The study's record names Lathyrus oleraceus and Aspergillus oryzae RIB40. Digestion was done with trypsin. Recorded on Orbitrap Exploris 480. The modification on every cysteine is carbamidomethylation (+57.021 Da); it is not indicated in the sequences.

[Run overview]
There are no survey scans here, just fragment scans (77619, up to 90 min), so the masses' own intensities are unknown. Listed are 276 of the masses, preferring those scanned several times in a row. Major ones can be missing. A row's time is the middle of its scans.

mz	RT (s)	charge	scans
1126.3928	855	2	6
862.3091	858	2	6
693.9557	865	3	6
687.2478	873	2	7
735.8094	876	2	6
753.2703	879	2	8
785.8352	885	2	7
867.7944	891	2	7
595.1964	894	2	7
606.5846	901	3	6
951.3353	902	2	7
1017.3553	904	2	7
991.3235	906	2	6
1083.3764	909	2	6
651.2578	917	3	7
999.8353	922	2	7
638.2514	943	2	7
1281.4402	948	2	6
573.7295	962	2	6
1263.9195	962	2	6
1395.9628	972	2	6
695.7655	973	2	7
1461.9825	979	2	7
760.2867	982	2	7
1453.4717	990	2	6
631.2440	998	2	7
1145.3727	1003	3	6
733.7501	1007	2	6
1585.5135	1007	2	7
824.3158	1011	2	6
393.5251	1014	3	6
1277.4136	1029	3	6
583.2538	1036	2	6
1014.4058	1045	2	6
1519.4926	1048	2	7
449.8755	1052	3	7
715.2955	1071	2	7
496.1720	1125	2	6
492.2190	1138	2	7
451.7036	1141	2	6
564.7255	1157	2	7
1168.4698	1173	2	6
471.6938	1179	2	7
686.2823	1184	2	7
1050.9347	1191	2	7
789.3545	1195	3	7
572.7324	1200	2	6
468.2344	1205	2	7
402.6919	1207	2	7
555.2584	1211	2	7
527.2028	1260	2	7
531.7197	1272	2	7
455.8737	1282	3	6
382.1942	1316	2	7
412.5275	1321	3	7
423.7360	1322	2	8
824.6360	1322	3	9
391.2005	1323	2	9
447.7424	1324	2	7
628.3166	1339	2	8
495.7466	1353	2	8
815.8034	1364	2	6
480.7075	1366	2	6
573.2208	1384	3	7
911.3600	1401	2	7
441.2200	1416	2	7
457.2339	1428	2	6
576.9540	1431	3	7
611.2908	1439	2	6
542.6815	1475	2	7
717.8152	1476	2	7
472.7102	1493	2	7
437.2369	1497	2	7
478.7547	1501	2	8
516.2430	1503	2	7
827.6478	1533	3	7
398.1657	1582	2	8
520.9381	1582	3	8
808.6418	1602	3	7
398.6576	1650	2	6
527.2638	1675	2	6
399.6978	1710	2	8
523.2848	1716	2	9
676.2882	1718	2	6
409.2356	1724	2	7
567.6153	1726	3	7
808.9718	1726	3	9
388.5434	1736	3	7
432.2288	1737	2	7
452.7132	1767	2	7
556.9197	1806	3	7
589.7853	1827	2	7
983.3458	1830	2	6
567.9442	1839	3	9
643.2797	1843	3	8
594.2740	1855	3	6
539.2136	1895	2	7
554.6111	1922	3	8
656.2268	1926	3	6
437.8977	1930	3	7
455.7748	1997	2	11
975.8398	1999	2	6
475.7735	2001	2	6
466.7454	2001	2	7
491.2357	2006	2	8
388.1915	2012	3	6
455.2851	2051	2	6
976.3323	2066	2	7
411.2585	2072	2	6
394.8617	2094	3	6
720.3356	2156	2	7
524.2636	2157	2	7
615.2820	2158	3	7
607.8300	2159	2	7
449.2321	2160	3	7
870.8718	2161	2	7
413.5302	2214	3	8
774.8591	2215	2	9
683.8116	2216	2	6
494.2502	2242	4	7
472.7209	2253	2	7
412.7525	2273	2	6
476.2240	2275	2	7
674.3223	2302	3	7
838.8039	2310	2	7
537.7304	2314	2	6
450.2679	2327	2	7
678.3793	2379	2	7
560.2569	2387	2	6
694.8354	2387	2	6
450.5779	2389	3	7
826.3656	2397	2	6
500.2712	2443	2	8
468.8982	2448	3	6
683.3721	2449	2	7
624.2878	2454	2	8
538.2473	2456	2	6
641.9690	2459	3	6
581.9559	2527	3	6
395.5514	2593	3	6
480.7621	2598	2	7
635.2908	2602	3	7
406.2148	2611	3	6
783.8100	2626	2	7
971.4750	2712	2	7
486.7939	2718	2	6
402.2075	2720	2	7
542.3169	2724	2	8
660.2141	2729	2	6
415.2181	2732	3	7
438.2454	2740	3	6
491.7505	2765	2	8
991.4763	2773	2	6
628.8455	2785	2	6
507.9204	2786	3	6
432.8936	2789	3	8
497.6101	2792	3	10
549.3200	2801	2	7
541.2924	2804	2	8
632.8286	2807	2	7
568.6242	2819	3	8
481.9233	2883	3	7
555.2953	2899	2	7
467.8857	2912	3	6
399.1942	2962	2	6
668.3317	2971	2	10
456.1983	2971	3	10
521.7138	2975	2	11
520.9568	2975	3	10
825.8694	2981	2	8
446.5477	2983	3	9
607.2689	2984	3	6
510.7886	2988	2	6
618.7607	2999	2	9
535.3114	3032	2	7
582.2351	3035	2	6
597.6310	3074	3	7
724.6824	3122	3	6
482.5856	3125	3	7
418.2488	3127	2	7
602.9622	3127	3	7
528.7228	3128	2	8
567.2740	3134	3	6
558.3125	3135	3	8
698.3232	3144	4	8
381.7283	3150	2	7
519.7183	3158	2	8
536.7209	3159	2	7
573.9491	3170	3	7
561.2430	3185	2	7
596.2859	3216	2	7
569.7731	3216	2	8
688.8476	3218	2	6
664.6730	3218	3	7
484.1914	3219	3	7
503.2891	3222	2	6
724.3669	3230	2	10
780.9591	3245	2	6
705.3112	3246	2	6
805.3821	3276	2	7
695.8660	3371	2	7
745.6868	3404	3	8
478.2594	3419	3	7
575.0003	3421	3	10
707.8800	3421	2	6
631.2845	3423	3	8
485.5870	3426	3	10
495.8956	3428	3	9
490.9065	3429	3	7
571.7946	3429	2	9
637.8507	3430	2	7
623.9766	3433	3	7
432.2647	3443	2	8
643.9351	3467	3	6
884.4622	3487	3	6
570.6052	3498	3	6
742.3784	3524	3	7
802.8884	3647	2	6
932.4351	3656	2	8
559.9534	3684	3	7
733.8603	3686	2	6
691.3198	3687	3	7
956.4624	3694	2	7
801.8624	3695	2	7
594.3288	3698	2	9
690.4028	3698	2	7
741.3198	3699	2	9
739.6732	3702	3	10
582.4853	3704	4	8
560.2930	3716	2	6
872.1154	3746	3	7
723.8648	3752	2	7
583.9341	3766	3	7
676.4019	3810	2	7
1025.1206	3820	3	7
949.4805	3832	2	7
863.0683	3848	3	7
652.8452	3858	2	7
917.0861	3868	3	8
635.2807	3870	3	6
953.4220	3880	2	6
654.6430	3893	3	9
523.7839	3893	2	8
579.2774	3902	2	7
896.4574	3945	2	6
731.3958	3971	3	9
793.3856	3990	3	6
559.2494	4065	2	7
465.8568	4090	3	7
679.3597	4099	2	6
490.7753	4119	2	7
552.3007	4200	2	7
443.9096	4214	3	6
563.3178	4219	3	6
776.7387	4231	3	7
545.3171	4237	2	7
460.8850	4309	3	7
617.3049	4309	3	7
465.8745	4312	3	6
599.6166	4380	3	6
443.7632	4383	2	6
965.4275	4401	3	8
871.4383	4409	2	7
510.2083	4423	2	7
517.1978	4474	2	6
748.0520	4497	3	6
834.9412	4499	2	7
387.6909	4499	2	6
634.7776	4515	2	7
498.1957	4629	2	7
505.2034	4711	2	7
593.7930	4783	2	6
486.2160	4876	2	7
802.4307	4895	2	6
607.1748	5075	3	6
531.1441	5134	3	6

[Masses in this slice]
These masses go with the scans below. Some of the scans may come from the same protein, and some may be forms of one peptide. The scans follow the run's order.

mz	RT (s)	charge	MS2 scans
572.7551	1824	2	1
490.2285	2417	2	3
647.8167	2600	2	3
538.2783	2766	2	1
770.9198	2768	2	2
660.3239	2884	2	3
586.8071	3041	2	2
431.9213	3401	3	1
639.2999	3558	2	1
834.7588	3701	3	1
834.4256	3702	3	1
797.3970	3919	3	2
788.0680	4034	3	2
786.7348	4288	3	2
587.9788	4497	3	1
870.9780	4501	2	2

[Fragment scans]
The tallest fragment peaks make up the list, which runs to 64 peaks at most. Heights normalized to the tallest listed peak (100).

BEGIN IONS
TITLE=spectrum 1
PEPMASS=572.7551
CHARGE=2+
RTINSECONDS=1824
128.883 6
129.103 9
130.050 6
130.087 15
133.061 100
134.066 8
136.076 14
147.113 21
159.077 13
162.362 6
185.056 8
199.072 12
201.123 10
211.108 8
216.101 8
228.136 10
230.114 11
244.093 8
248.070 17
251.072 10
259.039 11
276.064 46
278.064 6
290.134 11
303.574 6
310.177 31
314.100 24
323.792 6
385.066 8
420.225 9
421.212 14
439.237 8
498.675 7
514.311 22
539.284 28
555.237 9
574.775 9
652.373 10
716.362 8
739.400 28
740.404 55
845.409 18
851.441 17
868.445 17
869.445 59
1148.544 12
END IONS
First choice: unidentified

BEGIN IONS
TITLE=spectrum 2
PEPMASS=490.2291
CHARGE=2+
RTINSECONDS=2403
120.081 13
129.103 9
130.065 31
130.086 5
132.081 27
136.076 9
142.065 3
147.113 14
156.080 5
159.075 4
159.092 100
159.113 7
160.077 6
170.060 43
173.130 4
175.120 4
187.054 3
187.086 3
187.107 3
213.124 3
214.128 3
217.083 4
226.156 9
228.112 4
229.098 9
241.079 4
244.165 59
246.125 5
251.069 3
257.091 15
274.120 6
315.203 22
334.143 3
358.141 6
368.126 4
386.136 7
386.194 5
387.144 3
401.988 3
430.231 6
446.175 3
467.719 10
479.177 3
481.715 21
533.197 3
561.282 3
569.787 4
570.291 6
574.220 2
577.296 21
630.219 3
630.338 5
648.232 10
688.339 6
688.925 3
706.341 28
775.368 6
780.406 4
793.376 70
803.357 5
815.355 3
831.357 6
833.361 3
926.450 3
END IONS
First choice: WSEFDAPK, 99%
Protein: DNA, SC001 (AO090001000617, Q2UMU8)
Peaks accounted for: 147.11: y1 +K, 244.17: y2 +P, 315.20: y3 +A, 430.23: y4 +D, 577.30: y5 +F, 706.34: y6 +E, 793.38: y7 +S, 274.12: b2 +WS, 833.36: b7, 129.10: y1-H2O, 130.09: y1-NH3, 226.16: y2-H2O, 688.34: y6-H2O, 775.37: y7-H2O, 246.13: a2, 481.72: precursor-NH3^2, 217.08: int(SE), 479.18: int(SEFD), 120.08: imm F, 159.09: imm W

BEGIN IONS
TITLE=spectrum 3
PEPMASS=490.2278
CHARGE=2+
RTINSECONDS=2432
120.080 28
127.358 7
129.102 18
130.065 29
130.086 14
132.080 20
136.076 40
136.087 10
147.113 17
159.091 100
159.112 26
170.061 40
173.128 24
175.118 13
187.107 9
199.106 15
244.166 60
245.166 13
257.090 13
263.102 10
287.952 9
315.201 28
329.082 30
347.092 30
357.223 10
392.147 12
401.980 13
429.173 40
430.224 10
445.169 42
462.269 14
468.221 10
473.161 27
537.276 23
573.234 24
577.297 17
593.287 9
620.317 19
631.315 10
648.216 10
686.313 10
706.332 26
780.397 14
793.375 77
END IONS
Same precursor as scan 2 and at about the same time. Shared peaks include that scan's y1, y2, y3, y4, y5, y6 and y7.
First choice: WSEFDAPK, 99%
Protein: DNA, SC001 (AO090001000617, Q2UMU8)
Peaks accounted for: 147.11: y1 +K, 244.17: y2 +P, 315.20: y3 +A, 430.22: y4 +D, 577.30: y5 +F, 706.33: y6 +E, 793.38: y7 +S, 129.10: y1-H2O, 130.09: y1-NH3, 392.15: int(EFD), 120.08: imm F, 159.09: imm W

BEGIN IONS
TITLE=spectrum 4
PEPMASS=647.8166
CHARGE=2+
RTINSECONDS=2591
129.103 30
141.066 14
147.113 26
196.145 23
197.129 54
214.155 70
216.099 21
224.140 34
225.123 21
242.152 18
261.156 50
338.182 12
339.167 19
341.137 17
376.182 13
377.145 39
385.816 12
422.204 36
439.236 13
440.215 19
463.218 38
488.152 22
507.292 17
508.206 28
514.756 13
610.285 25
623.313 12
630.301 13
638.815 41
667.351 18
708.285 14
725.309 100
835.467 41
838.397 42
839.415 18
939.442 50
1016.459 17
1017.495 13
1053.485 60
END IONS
First choice: QLNTIDFSDNK, 99%
Protein: DNA, SC001 (AO090001000617, Q2UMU8)
Peaks accounted for: 147.11: y1 +K, 261.16: y2 +N, 376.18: y3 +D, 463.22: y4 +S, 610.29: y5 +F, 725.31: y6 +D, 838.40: y7 +I, 939.44: y8 +T, 1053.49: y9 +N, 242.15: b2 +QL, 129.10: y1-H2O, 708.29: y6-NH3, 224.14: b2-H2O, 225.12: b2-NH3, 338.18: b3-H2O, 339.17: b3-NH3, 439.24: b4-H2O, 440.22: b4-NH3, 1016.46: b9-H2O, 214.16: a2, 638.82: precursor-H2O^2, 216.10: int(NT)

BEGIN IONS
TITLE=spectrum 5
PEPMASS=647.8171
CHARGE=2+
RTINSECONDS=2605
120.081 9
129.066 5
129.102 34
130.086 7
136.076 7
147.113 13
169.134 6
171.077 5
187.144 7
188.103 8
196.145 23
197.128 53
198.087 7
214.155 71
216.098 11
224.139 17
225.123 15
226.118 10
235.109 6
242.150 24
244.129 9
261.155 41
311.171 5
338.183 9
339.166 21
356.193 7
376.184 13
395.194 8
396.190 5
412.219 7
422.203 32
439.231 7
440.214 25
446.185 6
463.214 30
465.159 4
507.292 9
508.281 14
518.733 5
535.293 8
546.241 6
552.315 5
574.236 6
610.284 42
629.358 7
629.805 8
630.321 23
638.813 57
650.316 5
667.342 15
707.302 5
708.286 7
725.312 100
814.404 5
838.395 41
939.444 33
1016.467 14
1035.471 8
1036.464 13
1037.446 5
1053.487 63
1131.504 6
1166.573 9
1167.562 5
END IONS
The same precursor as scan 4 and at about the same time. Shared peaks include scan 4's y2, y3, y4, y5, y6, y7, y8 and y9.
First choice: QLNTIDFSDNK, 99%
Protein: DNA, SC001 (AO090001000617, Q2UMU8)
Peaks accounted for: 147.11: y1 +K, 261.16: y2 +N, 376.18: y3 +D, 463.21: y4 +S, 610.28: y5 +F, 725.31: y6 +D, 838.40: y7 +I, 939.44: y8 +T, 1053.49: y9 +N, 1166.57: y10 +L, 242.15: b2 +QL, 356.19: b3 +N, 129.10: y1-H2O, 130.09: y1-NH3, 244.13: y2-NH3, 446.19: y4-NH3, 707.30: y6-H2O, 708.29: y6-NH3, 1035.47: y9-H2O, 1036.46: y9-NH3, 518.73: y9-NH3^2, 224.14: b2-H2O, 225.12: b2-NH3, 338.18: b3-H2O, 339.17: b3-NH3, 439.23: b4-H2O, 440.21: b4-NH3, 552.32: b5-H2O, 667.34: b6-H2O, 814.40: b7-H2O, 1016.47: b9-H2O, 1131.50: b10-NH3, 214.16: a2, 638.81: precursor-H2O^2, 188.10: int(NT-CO), 198.09: int(NT-H2O), 216.10: int(NT), 235.11: int(FS), 465.16: int(DFSD), 120.08: imm F

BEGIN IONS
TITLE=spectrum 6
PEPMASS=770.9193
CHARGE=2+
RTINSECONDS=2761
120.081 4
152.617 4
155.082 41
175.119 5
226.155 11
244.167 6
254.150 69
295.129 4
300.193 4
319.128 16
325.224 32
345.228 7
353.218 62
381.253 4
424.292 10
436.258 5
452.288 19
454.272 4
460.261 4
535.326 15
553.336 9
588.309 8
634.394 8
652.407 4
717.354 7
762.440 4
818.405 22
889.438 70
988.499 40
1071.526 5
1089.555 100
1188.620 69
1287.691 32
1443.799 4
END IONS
First choice: PGVVVTVATEQDVAR, 99%
Protein: DNA, SC001 (AO090001000617, Q2UMU8)
Peaks accounted for: 175.12: y1 +R, 345.23: y3 +VA, 588.31: y5 +QD, 717.35: y6 +E, 818.41: y7 +T, 889.44: y8 +A, 988.50: y9 +V, 1089.56: y10 +T, 1188.62: y11 +V, 1287.69: y12 +V, 1443.80: y14 +GV, 155.08: b2 +PG, 254.15: b3 +V, 353.22: b4 +V, 452.29: b5 +V, 553.34: b6 +T, 652.41: b7 +V, 535.33: b6-H2O, 634.39: b7-H2O, 226.16: a3, 325.22: a4, 424.29: a5, 300.19: int(VVT)

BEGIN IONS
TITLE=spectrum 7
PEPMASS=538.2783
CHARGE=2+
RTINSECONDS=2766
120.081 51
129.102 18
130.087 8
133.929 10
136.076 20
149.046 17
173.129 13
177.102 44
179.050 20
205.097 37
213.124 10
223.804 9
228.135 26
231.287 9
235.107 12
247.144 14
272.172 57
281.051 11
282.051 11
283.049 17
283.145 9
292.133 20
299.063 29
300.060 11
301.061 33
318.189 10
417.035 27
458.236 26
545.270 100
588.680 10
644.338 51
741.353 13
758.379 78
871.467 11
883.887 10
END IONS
First choice: GFLNVSGEPR, 99%
Protein: Copper-containing nitrite reductase (AO090012000170, Q2UDH5)
Peaks accounted for: 272.17: y2 +PR, 458.24: y4 +GE, 545.27: y5 +S, 644.34: y6 +V, 758.38: y7 +N, 871.47: y8 +L, 205.10: b2 +GF, 741.35: y7-NH3, 177.10: a2, 228.14: int(LN), 120.08: imm F

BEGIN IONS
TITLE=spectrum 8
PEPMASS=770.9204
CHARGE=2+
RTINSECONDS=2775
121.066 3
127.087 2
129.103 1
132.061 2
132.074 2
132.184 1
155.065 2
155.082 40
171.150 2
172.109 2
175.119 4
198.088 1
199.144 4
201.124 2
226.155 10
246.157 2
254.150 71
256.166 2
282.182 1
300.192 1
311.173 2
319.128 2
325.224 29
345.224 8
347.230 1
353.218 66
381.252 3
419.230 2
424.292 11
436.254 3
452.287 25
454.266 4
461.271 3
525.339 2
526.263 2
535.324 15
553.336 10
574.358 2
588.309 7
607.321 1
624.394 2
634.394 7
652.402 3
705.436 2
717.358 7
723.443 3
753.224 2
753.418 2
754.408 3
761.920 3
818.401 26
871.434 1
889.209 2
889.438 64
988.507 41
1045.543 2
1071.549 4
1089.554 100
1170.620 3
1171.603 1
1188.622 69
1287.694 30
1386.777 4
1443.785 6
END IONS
Same precursor as scan 6 and at about the same time. The peaks in common include that scan's y6, y7, y8, y9, y10, y11, y12 and y14.
First choice: PGVVVTVATEQDVAR, 99%
Protein: DNA, SC001 (AO090001000617, Q2UMU8)
Peaks accounted for: 175.12: y1 +R, 246.16: y2 +A, 345.22: y3 +V, 588.31: y5 +QD, 717.36: y6 +E, 818.40: y7 +T, 889.44: y8 +A, 988.51: y9 +V, 1089.55: y10 +T, 1188.62: y11 +V, 1287.69: y12 +V, 1443.79: y14 +GV, 155.08: b2 +PG, 254.15: b3 +V, 353.22: b4 +V, 452.29: b5 +V, 553.34: b6 +T, 652.40: b7 +V, 723.44: b8 +A, 871.43: y8-H2O, 1071.55: y10-H2O, 1170.62: y11-H2O, 1171.60: y11-NH3, 535.32: b6-H2O, 634.39: b7-H2O, 705.44: b8-H2O, 127.09: a2, 226.16: a3, 325.22: a4, 424.29: a5, 525.34: a6, 761.92: precursor-H2O^2, 171.15: int(VV-CO), 199.14: int(VV), 201.12: int(VT), 256.17: int(GVV), 282.18: int(VVT-H2O), 300.19: int(VVT)

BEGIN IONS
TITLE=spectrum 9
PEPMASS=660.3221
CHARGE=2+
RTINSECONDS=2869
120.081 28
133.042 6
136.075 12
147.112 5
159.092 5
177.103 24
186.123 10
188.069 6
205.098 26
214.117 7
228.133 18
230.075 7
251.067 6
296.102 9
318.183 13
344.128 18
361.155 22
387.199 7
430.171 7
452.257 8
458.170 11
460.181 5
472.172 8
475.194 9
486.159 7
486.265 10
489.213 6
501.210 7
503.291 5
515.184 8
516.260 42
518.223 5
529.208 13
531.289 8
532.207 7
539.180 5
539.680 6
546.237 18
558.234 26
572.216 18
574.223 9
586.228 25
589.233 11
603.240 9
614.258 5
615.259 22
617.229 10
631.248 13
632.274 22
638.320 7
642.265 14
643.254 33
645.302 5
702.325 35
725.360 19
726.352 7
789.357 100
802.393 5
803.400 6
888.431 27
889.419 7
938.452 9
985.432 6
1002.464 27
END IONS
Relative to scan 7, this peptide measures about 244.09 Da heavier. Recurring here: that scan's b2. Moved by the same mass: that scan's y2 to 516.26 (y4 here), y4 to 702.33 (y6 here), y5 to 789.36 (y7 here), y6 to 888.43 (y8 here), y7 to 1002.46 (y9 here).
First choice: GFLNVSGEPRPM[Oxidation], 90%
Protein: Copper-containing nitrite reductase (AO090012000170, Q2UDH5)
Peaks accounted for: 516.26: y4, 645.30: y5 +E, 702.33: y6 +G, 789.36: y7 +S, 888.43: y8 +V, 1002.46: y9 +N, 205.10: b2 +GF, 318.18: b3 +L, 531.29: b5 +NV, 725.36: y7-CH4SO, 985.43: y9-NH3, 177.10: a2, 120.08: imm F

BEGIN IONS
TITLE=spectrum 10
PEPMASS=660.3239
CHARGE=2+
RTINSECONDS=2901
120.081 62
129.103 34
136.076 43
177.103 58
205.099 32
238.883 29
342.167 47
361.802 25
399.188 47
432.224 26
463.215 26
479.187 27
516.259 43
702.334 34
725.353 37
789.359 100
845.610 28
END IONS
Same precursor as scan 9. The peaks in common include scan 9's b2, y4, y6 and y7.
First choice: GFLNVSGEPRPM[Oxidation], 75%; or GFLNVSGEP[Oxidation]RPM, 5%; or GFLNVSGEPRP[Oxidation]M, 5%
Protein: Copper-containing nitrite reductase (AO090012000170, Q2UDH5)
Peaks accounted for under the best match: 516.26: y4, 702.33: y6 +GE, 789.36: y7 +S, 205.10: b2 +GF, 432.22: b4 +LN, 177.10: a2, 120.08: imm F

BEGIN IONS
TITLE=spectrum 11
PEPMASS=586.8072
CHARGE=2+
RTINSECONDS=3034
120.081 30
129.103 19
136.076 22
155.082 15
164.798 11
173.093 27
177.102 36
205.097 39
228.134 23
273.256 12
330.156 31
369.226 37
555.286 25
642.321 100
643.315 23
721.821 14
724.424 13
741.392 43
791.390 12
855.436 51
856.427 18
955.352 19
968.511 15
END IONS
Relative to scan 7, the neutral mass is about 97.06 Da heavier. Shared peaks include that scan's b2. Shifted by that mass: that scan's y2 to 369.23 (y3 here), y4 to 555.29 (y5 here), y5 to 642.32 (y6 here), y6 to 741.39 (y7 here), y7 to 855.44 (y8 here).
First choice: GFLNVSGEPRP, 99%
Protein: Copper-containing nitrite reductase (AO090012000170, Q2UDH5)
Peaks accounted for: 369.23: y3 +PRP, 555.29: y5 +GE, 642.32: y6 +S, 741.39: y7 +V, 855.44: y8 +N, 968.51: y9 +L, 205.10: b2 +GF, 177.10: a2, 228.13: int(LN), 120.08: imm F

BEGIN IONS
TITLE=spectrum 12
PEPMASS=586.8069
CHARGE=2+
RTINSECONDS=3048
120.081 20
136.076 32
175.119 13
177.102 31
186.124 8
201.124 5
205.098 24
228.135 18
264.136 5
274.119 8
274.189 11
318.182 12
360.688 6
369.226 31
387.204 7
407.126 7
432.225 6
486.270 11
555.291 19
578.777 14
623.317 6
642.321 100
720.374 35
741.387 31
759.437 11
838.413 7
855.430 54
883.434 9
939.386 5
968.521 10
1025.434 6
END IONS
The same precursor as scan 11 and at about the same time. The peaks in common include scan 11's b2, y3, y5, y6, y7, y8 and y9.
First choice: GFLNVSGEPRP, 99%
Protein: Copper-containing nitrite reductase (AO090012000170, Q2UDH5)
Peaks accounted for: 369.23: y3 +PRP, 555.29: y5 +GE, 642.32: y6 +S, 741.39: y7 +V, 855.43: y8 +N, 968.52: y9 +L, 205.10: b2 +GF, 318.18: b3 +L, 432.23: b4 +N, 838.41: y8-NH3, 883.43: b9-H2O, 177.10: a2, 228.14: int(LN), 120.08: imm F

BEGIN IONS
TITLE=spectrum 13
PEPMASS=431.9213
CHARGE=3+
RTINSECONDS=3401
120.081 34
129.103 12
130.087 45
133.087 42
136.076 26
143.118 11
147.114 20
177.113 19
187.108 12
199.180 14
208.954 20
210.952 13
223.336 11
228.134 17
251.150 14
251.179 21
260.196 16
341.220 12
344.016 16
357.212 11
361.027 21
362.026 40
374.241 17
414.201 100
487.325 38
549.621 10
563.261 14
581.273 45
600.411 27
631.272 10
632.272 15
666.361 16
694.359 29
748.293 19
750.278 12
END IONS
First choice: HLGTDGLLINIK, 99%
Protein: DNA, SC001 (AO090001000617, Q2UMU8)
Peaks accounted for: 147.11: y1 +K, 260.20: y2 +I, 374.24: y3 +N, 487.33: y4 +I, 600.41: y5 +L, 251.15: b2 +HL, 581.27: b6, 694.36: b7 +L, 129.10: y1-H2O, 130.09: y1-NH3, 357.21: y3-NH3, 563.26: b6-H2O, 666.36: a7, 341.22: int(LIN)

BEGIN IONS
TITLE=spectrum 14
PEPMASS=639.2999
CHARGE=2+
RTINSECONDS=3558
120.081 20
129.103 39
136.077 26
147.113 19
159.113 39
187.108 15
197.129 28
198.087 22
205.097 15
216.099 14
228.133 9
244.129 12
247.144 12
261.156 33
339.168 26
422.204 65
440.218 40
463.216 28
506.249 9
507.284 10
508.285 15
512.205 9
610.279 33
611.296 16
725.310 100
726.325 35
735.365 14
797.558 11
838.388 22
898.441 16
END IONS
Compared with scan 4, this peptide measures about 17.03 Da lighter. Shared peaks include scan 4's y1, y2, y4, y5, y6 and y7.
First choice: [Gln->pyro-Glu]-QLNTIDFSDNK, 99%
Protein: DNA, SC001 (AO090001000617, Q2UMU8)
Peaks accounted for: 147.11: y1 +K, 261.16: y2 +N, 463.22: y4 +SD, 610.28: y5 +F, 725.31: y6 +D, 838.39: y7 +I, 339.17: b3 +[Gln->pyro-Glu]-QLN, 440.22: b4 +T, 129.10: y1-H2O, 244.13: y2-NH3, 422.20: b4-H2O, 197.13: a2, 198.09: int(NT-H2O), 216.10: int(NT), 228.13: int(LN), 120.08: imm F

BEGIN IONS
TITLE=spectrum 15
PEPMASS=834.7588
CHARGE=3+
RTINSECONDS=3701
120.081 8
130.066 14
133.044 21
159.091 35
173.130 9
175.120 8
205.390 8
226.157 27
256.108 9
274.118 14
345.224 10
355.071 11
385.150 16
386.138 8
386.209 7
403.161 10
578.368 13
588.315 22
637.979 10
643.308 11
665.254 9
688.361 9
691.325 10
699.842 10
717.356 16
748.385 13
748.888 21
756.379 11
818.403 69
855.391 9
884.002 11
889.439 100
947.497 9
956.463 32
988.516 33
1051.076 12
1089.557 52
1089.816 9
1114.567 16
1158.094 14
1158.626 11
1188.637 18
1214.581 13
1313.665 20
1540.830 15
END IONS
First choice: WSEFDAPKPGVVVTVATEQDVAR picked at isotope +1, 99%
Protein: DNA, SC001 (AO090001000617, Q2UMU8)
Peaks accounted for: 175.12: y1 +R, 345.22: y3 +VA, 588.32: y5 +QD, 717.36: y6 +E, 818.40: y7 +T, 889.44: y8 +A, 988.52: y9 +V, 1089.56: y10 +T, 1188.64: y11 +V, 1540.83: y15, 1114.57: y21^2, 1158.09: y22^2 +S, 274.12: b2 +WS, 403.16: b3 +E, 665.25: b5 +FD, 1214.58: b11, 1313.67: b12 +V, 256.11: b2-H2O, 385.15: b3-H2O, 748.39: b14-H2O^2, 748.89: b14-NH3^2, 226.16: int(PK), 578.37: int(PKPGVV), 120.08: imm F, 159.09: imm W

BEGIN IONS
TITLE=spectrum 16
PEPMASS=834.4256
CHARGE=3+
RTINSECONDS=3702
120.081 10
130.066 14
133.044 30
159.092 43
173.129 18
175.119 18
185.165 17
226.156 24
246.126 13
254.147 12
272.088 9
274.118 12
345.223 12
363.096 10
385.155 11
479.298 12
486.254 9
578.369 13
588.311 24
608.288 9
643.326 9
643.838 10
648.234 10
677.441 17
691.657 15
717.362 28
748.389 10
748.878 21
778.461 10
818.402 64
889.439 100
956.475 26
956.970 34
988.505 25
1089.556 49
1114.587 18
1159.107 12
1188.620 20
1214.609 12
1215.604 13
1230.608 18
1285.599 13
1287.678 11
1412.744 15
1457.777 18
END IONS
Compared with scan 8, the neutral mass is about 960.43 Da heavier. Shared peaks include scan 8's y5, y6, y7, y8, y9, y10, y11 and y12. Moved by the same mass: that scan's b5 to 1412.74 (b13 here).
First choice: WSEFDAPKPGVVVTVATEQDVAR, 99%
Protein: DNA, SC001 (AO090001000617, Q2UMU8)
Peaks accounted for: 175.12: y1 +R, 345.22: y3 +VA, 588.31: y5 +QD, 717.36: y6 +E, 818.40: y7 +T, 889.44: y8 +A, 988.51: y9 +V, 1089.56: y10 +T, 1188.62: y11 +V, 1287.68: y12 +V, 1114.59: y21^2, 274.12: b2 +WS, 1412.74: b13, 385.16: b3-H2O, 748.39: b14-H2O^2, 748.88: b14-NH3^2, 246.13: a2, 226.16: int(PK), 479.30: int(PKPGV), 578.37: int(PKPGVV), 120.08: imm F, 159.09: imm W

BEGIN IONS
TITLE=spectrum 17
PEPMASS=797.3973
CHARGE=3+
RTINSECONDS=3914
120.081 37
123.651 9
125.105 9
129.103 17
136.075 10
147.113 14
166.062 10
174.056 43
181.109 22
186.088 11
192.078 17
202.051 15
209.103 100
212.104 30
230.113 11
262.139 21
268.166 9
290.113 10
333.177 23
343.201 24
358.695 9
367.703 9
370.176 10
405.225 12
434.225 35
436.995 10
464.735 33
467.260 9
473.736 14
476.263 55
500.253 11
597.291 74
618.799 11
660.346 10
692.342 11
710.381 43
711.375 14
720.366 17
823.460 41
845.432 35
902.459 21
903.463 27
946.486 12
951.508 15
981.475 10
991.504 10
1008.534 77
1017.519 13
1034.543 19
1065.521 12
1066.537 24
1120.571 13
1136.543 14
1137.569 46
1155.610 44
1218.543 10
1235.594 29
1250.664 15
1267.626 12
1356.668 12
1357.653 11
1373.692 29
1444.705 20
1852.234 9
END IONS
First choice: AHPVAPSGQTAW[Dioxidation]FGQLIYTADK, 90%
Protein: DNA, SC001 (AO090001000617, Q2UMU8)
Peaks accounted for: 147.11: y1 +K, 262.14: y2 +D, 333.18: y3 +A, 434.23: y4 +T, 597.29: y5 +Y, 710.38: y6 +I, 823.46: y7 +L, 951.51: y8 +Q, 1008.53: y9 +G, 1155.61: y10 +F, 1373.69: y11 +W[Dioxidation], 1444.71: y12 +A, 209.10: b2 +AH, 405.23: b4 +PV, 476.26: b5 +A, 660.35: b7 +PS, 845.43: b9 +GQ, 946.49: b10 +T, 473.74: b10^2, 1017.52: b11 +A, 1235.59: b12 +W[Dioxidation], 129.10: y1-H2O, 467.26: y8-H2O^2, 991.50: y9-NH3, 1356.67: y11-NH3, 464.74: b10-H2O^2, 500.25: b11-H2O^2, 1218.54: b12-NH3, 181.11: a2, 186.09: int(GQ), 212.10: int(QT-H2O), 230.11: int(QT), 268.17: int(PVA), 290.11: int(AW[Dioxidation]), 370.18: int(PSGQ), 120.08: imm F, 136.08: imm Y

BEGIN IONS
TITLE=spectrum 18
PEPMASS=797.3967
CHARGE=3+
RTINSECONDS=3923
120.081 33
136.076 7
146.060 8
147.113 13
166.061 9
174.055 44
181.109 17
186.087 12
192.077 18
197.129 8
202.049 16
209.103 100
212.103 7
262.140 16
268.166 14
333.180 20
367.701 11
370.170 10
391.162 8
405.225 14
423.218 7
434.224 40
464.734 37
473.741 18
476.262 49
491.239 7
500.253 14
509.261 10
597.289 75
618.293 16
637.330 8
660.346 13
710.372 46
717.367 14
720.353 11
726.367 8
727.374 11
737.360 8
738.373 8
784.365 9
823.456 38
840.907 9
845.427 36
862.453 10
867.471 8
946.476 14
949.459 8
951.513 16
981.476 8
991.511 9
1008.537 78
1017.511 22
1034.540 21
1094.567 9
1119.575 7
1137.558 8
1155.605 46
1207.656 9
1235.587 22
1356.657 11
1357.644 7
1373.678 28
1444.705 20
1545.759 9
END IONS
The same precursor as scan 17 and at about the same time. Shared peaks include scan 17's y5, y6, y7, y8, y9, y10, y11 and y12.
First choice: AHPVAPSGQTAW[Dioxidation]FGQLIYTADK, 90%
Protein: DNA, SC001 (AO090001000617, Q2UMU8)
Peaks accounted for: 147.11: y1 +K, 262.14: y2 +D, 333.18: y3 +A, 434.22: y4 +T, 597.29: y5 +Y, 710.37: y6 +I, 823.46: y7 +L, 951.51: y8 +Q, 1008.54: y9 +G, 1155.61: y10 +F, 1373.68: y11 +W[Dioxidation], 1444.71: y12 +A, 1545.76: y13 +T, 209.10: b2 +AH, 405.23: b4 +PV, 476.26: b5 +A, 660.35: b7 +PS, 717.37: b8 +G, 845.43: b9 +Q, 423.22: b9^2, 946.48: b10 +T, 473.74: b10^2, 1017.51: b11 +A, 509.26: b11^2, 1235.59: b12 +W[Dioxidation], 618.29: b12^2, 784.37: b15^2 +FGQ, 840.91: b16^2 +L, 991.51: y9-NH3, 1356.66: y11-NH3, 949.46: y17-NH3^2, 464.73: b10-H2O^2, 500.25: b11-H2O^2, 181.11: a2, 186.09: int(GQ), 197.13: int(PV), 268.17: int(PVA), 370.17: int(PSGQ), 391.16: int(TAW[Dioxidation]), 120.08: imm F, 136.08: imm Y

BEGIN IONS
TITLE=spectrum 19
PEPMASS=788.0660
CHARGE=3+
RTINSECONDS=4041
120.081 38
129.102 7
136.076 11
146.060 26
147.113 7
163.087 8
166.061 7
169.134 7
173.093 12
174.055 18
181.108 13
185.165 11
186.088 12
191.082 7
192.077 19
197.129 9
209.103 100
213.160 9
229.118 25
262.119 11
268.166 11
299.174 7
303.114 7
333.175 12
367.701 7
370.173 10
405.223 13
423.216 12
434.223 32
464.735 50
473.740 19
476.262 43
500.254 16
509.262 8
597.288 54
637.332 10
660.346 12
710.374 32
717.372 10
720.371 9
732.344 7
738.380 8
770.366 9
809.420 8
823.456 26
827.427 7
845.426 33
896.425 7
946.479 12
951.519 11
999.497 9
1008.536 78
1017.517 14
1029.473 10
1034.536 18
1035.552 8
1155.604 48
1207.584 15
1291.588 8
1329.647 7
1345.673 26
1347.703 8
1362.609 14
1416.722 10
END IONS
Against scan 18, the neutral mass is about 27.99 Da lighter. The peaks in common include scan 18's y3, y4, y5, y6, y7, y8, y9 and y10. Moved by the same mass, divided by the ion's charge: that scan's b12 to 1207.58, b15^2 to 770.37, y11 to 1345.67, y12 to 1416.72.
First choice: AHPVAPSGQTAW[Trp->Kynurenin]FGQLIYTADK, 90%
Protein: DNA, SC001 (AO090001000617, Q2UMU8)
Peaks accounted for: 147.11: y1 +K, 333.18: y3 +AD, 434.22: y4 +T, 597.29: y5 +Y, 710.37: y6 +I, 823.46: y7 +L, 951.52: y8 +Q, 1008.54: y9 +G, 1155.60: y10 +F, 1345.67: y11 +W[Trp->Kynurenin], 1416.72: y12 +A, 209.10: b2 +AH, 405.22: b4 +PV, 476.26: b5 +A, 660.35: b7 +PS, 717.37: b8 +G, 845.43: b9 +Q, 423.22: b9^2, 946.48: b10 +T, 473.74: b10^2, 1017.52: b11 +A, 509.26: b11^2, 1207.58: b12 +W[Trp->Kynurenin], 770.37: b15^2 +FGQ, 129.10: y1-H2O, 827.43: b9-H2O, 464.74: b10-H2O^2, 999.50: b11-H2O, 500.25: b11-H2O^2, 181.11: a2, 169.13: int(PV-CO), 173.09: int(TA), 186.09: int(GQ), 197.13: int(PV), 262.12: int(AW[Trp->Kynurenin]), 268.17: int(PVA), 299.17: int(GQL), 370.17: int(PSGQ), 120.08: imm F, 136.08: imm Y

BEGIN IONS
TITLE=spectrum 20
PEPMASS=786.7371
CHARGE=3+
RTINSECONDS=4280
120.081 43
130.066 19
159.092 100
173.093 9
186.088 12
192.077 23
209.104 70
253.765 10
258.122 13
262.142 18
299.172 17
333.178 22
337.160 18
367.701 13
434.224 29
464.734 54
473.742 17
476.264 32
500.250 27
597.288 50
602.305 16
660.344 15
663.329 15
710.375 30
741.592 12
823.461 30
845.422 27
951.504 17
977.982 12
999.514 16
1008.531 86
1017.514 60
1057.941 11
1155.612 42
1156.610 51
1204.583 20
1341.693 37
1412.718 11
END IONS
Compared with scan 19, this peptide measures about 3.99 Da lighter. The peaks in common include scan 19's y3, y4, y5, y6, y7, y8, y9 and y10. Shifted by that mass: that scan's y11 to 1341.69, y12 to 1412.72.
First choice: AHPVAPSGQTAWFGQLIYTADK, 99%
Protein: DNA, SC001 (AO090001000617, Q2UMU8)
Peaks accounted for: 262.14: y2 +DK, 333.18: y3 +A, 434.22: y4 +T, 597.29: y5 +Y, 710.38: y6 +I, 823.46: y7 +L, 951.50: y8 +Q, 1008.53: y9 +G, 1155.61: y10 +F, 1341.69: y11 +W, 1412.72: y12 +A, 209.10: b2 +AH, 476.26: b5 +PVA, 660.34: b7 +PS, 845.42: b9 +GQ, 473.74: b10^2 +T, 1017.51: b11 +A, 602.31: b12^2 +W, 464.73: b10-H2O^2, 999.51: b11-H2O, 500.25: b11-H2O^2, 173.09: int(TA), 186.09: int(GQ), 258.12: int(AW), 299.17: int(GQL), 120.08: imm F, 159.09: imm W, 1156.61: y10 iso1

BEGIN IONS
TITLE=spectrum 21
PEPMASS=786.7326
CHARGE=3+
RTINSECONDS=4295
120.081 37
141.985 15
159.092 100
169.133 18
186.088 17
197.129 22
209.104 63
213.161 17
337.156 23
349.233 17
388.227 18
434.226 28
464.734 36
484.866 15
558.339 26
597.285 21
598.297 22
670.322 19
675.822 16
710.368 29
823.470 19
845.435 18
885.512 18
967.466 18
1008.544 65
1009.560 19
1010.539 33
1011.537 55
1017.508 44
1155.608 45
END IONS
The same precursor as scan 20 and at about the same time. The peaks in common include that scan's b9, b11, y4, y5, y6, y7, y9 and y10.
First choice: AHPVAPSGQTAWFGQLIYTADK, 90%
Protein: DNA, SC001 (AO090001000617, Q2UMU8)
Peaks accounted for: 434.23: y4, 597.29: y5 +Y, 710.37: y6 +I, 823.47: y7 +L, 1008.54: y9 +GQ, 1155.61: y10 +F, 209.10: b2 +AH, 845.44: b9, 1017.51: b11 +TA, 675.82: b13^2 +WF, 464.73: b10-H2O^2, 169.13: int(PV-CO), 186.09: int(GQ), 197.13: int(PV), 120.08: imm F, 159.09: imm W

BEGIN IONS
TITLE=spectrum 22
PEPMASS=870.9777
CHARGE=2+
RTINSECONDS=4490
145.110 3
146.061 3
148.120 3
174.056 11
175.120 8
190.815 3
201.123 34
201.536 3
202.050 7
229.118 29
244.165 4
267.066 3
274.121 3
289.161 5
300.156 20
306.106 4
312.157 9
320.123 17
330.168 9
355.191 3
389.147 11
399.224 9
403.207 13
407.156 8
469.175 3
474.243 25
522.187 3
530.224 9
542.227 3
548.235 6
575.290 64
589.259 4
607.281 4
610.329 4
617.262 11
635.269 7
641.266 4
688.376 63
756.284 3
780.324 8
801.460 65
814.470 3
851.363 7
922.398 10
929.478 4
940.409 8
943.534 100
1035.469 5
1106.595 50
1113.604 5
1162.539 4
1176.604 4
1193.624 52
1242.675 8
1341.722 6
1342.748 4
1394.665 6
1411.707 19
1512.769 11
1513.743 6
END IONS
First choice: VEAVVEAIDNITLEPK picked at isotope +1, 75%
Protein: DNA, SC001 (AO090001000617, Q2UMU8), if the peptide is right
Peaks accounted for: 244.17: y2 +PK, 814.47: y7, 1113.60: y10 +AID, 1341.72: y12 +VE, 229.12: b2 +VE, 300.16: b3 +A, 399.22: b4 +V, 201.12: a2

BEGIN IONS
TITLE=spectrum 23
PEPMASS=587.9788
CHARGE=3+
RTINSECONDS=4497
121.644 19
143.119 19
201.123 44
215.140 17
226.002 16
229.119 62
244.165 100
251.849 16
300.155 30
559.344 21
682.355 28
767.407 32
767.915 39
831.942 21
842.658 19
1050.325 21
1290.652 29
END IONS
First choice: VEAVVEAIDNITLEPK, carrying a sodium ion in place of a proton (+21.982 Da) at an undetermined site, 40%
Protein: DNA, SC001 (AO090001000617, Q2UMU8), if the peptide is right
Peaks accounted for: 244.17: y2 +PK, 682.36: y12^2, 767.41: y14^2 +AV, 831.94: y15^2 +E, 229.12: b2 +VE, 300.16: b3 +A, 201.12: a2, 215.14: int(IT), 767.92: y14^2 iso1

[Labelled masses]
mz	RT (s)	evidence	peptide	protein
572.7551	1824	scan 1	no label	-
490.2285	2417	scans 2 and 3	WSEFDAPK	DNA, SC001 (Q2UMU8)
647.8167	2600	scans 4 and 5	QLNTIDFSDNK	DNA, SC001 (Q2UMU8)
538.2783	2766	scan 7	GFLNVSGEPR	Copper-containing nitrite reductase (Q2UDH5)
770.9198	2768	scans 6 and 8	PGVVVTVATEQDVAR	DNA, SC001 (Q2UMU8)
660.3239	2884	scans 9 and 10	GFLNVSGEPRPM[Oxidation]	Copper-containing nitrite reductase (Q2UDH5)
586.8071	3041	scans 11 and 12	GFLNVSGEPRP	Copper-containing nitrite reductase (Q2UDH5)
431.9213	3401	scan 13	HLGTDGLLINIK	DNA, SC001 (Q2UMU8)
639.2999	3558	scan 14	[Gln->pyro-Glu]-QLNTIDFSDNK	DNA, SC001 (Q2UMU8)
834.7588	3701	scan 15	WSEFDAPKPGVVVTVATEQDVAR picked at isotope +1	DNA, SC001 (Q2UMU8)
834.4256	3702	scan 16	WSEFDAPKPGVVVTVATEQDVAR	DNA, SC001 (Q2UMU8)
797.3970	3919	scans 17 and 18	AHPVAPSGQTAW[Dioxidation]FGQLIYTADK	DNA, SC001 (Q2UMU8)
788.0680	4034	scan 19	AHPVAPSGQTAW[Trp->Kynurenin]FGQLIYTADK	DNA, SC001 (Q2UMU8)
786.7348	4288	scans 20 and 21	AHPVAPSGQTAWFGQLIYTADK	DNA, SC001 (Q2UMU8)
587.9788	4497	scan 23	VEAVVEAIDNITLEPK with a sodium ion in place of a proton (+21.982 Da); the site is not settled (only a guess)	DNA, SC001 (Q2UMU8), if the peptide is right
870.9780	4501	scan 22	VEAVVEAIDNITLEPK picked at isotope +1 (uncertain)	DNA, SC001 (Q2UMU8), if the peptide is right

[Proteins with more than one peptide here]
- Scans 2, 3, 4, 5, 6, 8, 13, 14, 15, 16, 17, 18, 19, 20 and 21: 6 peptides of DNA, SC001 (AO090001000617, Q2UMU8). These scans cover residues 50-72, 98-120 and 221-242 of its 473 residues. Scans 22 and 23 may belong here too.
- Scans 7, 9, 10, 11 and 12: 3 peptides of Copper-containing nitrite reductase (AO090012000170, Q2UDH5). These scans cover residues 423-434 of its 559 residues.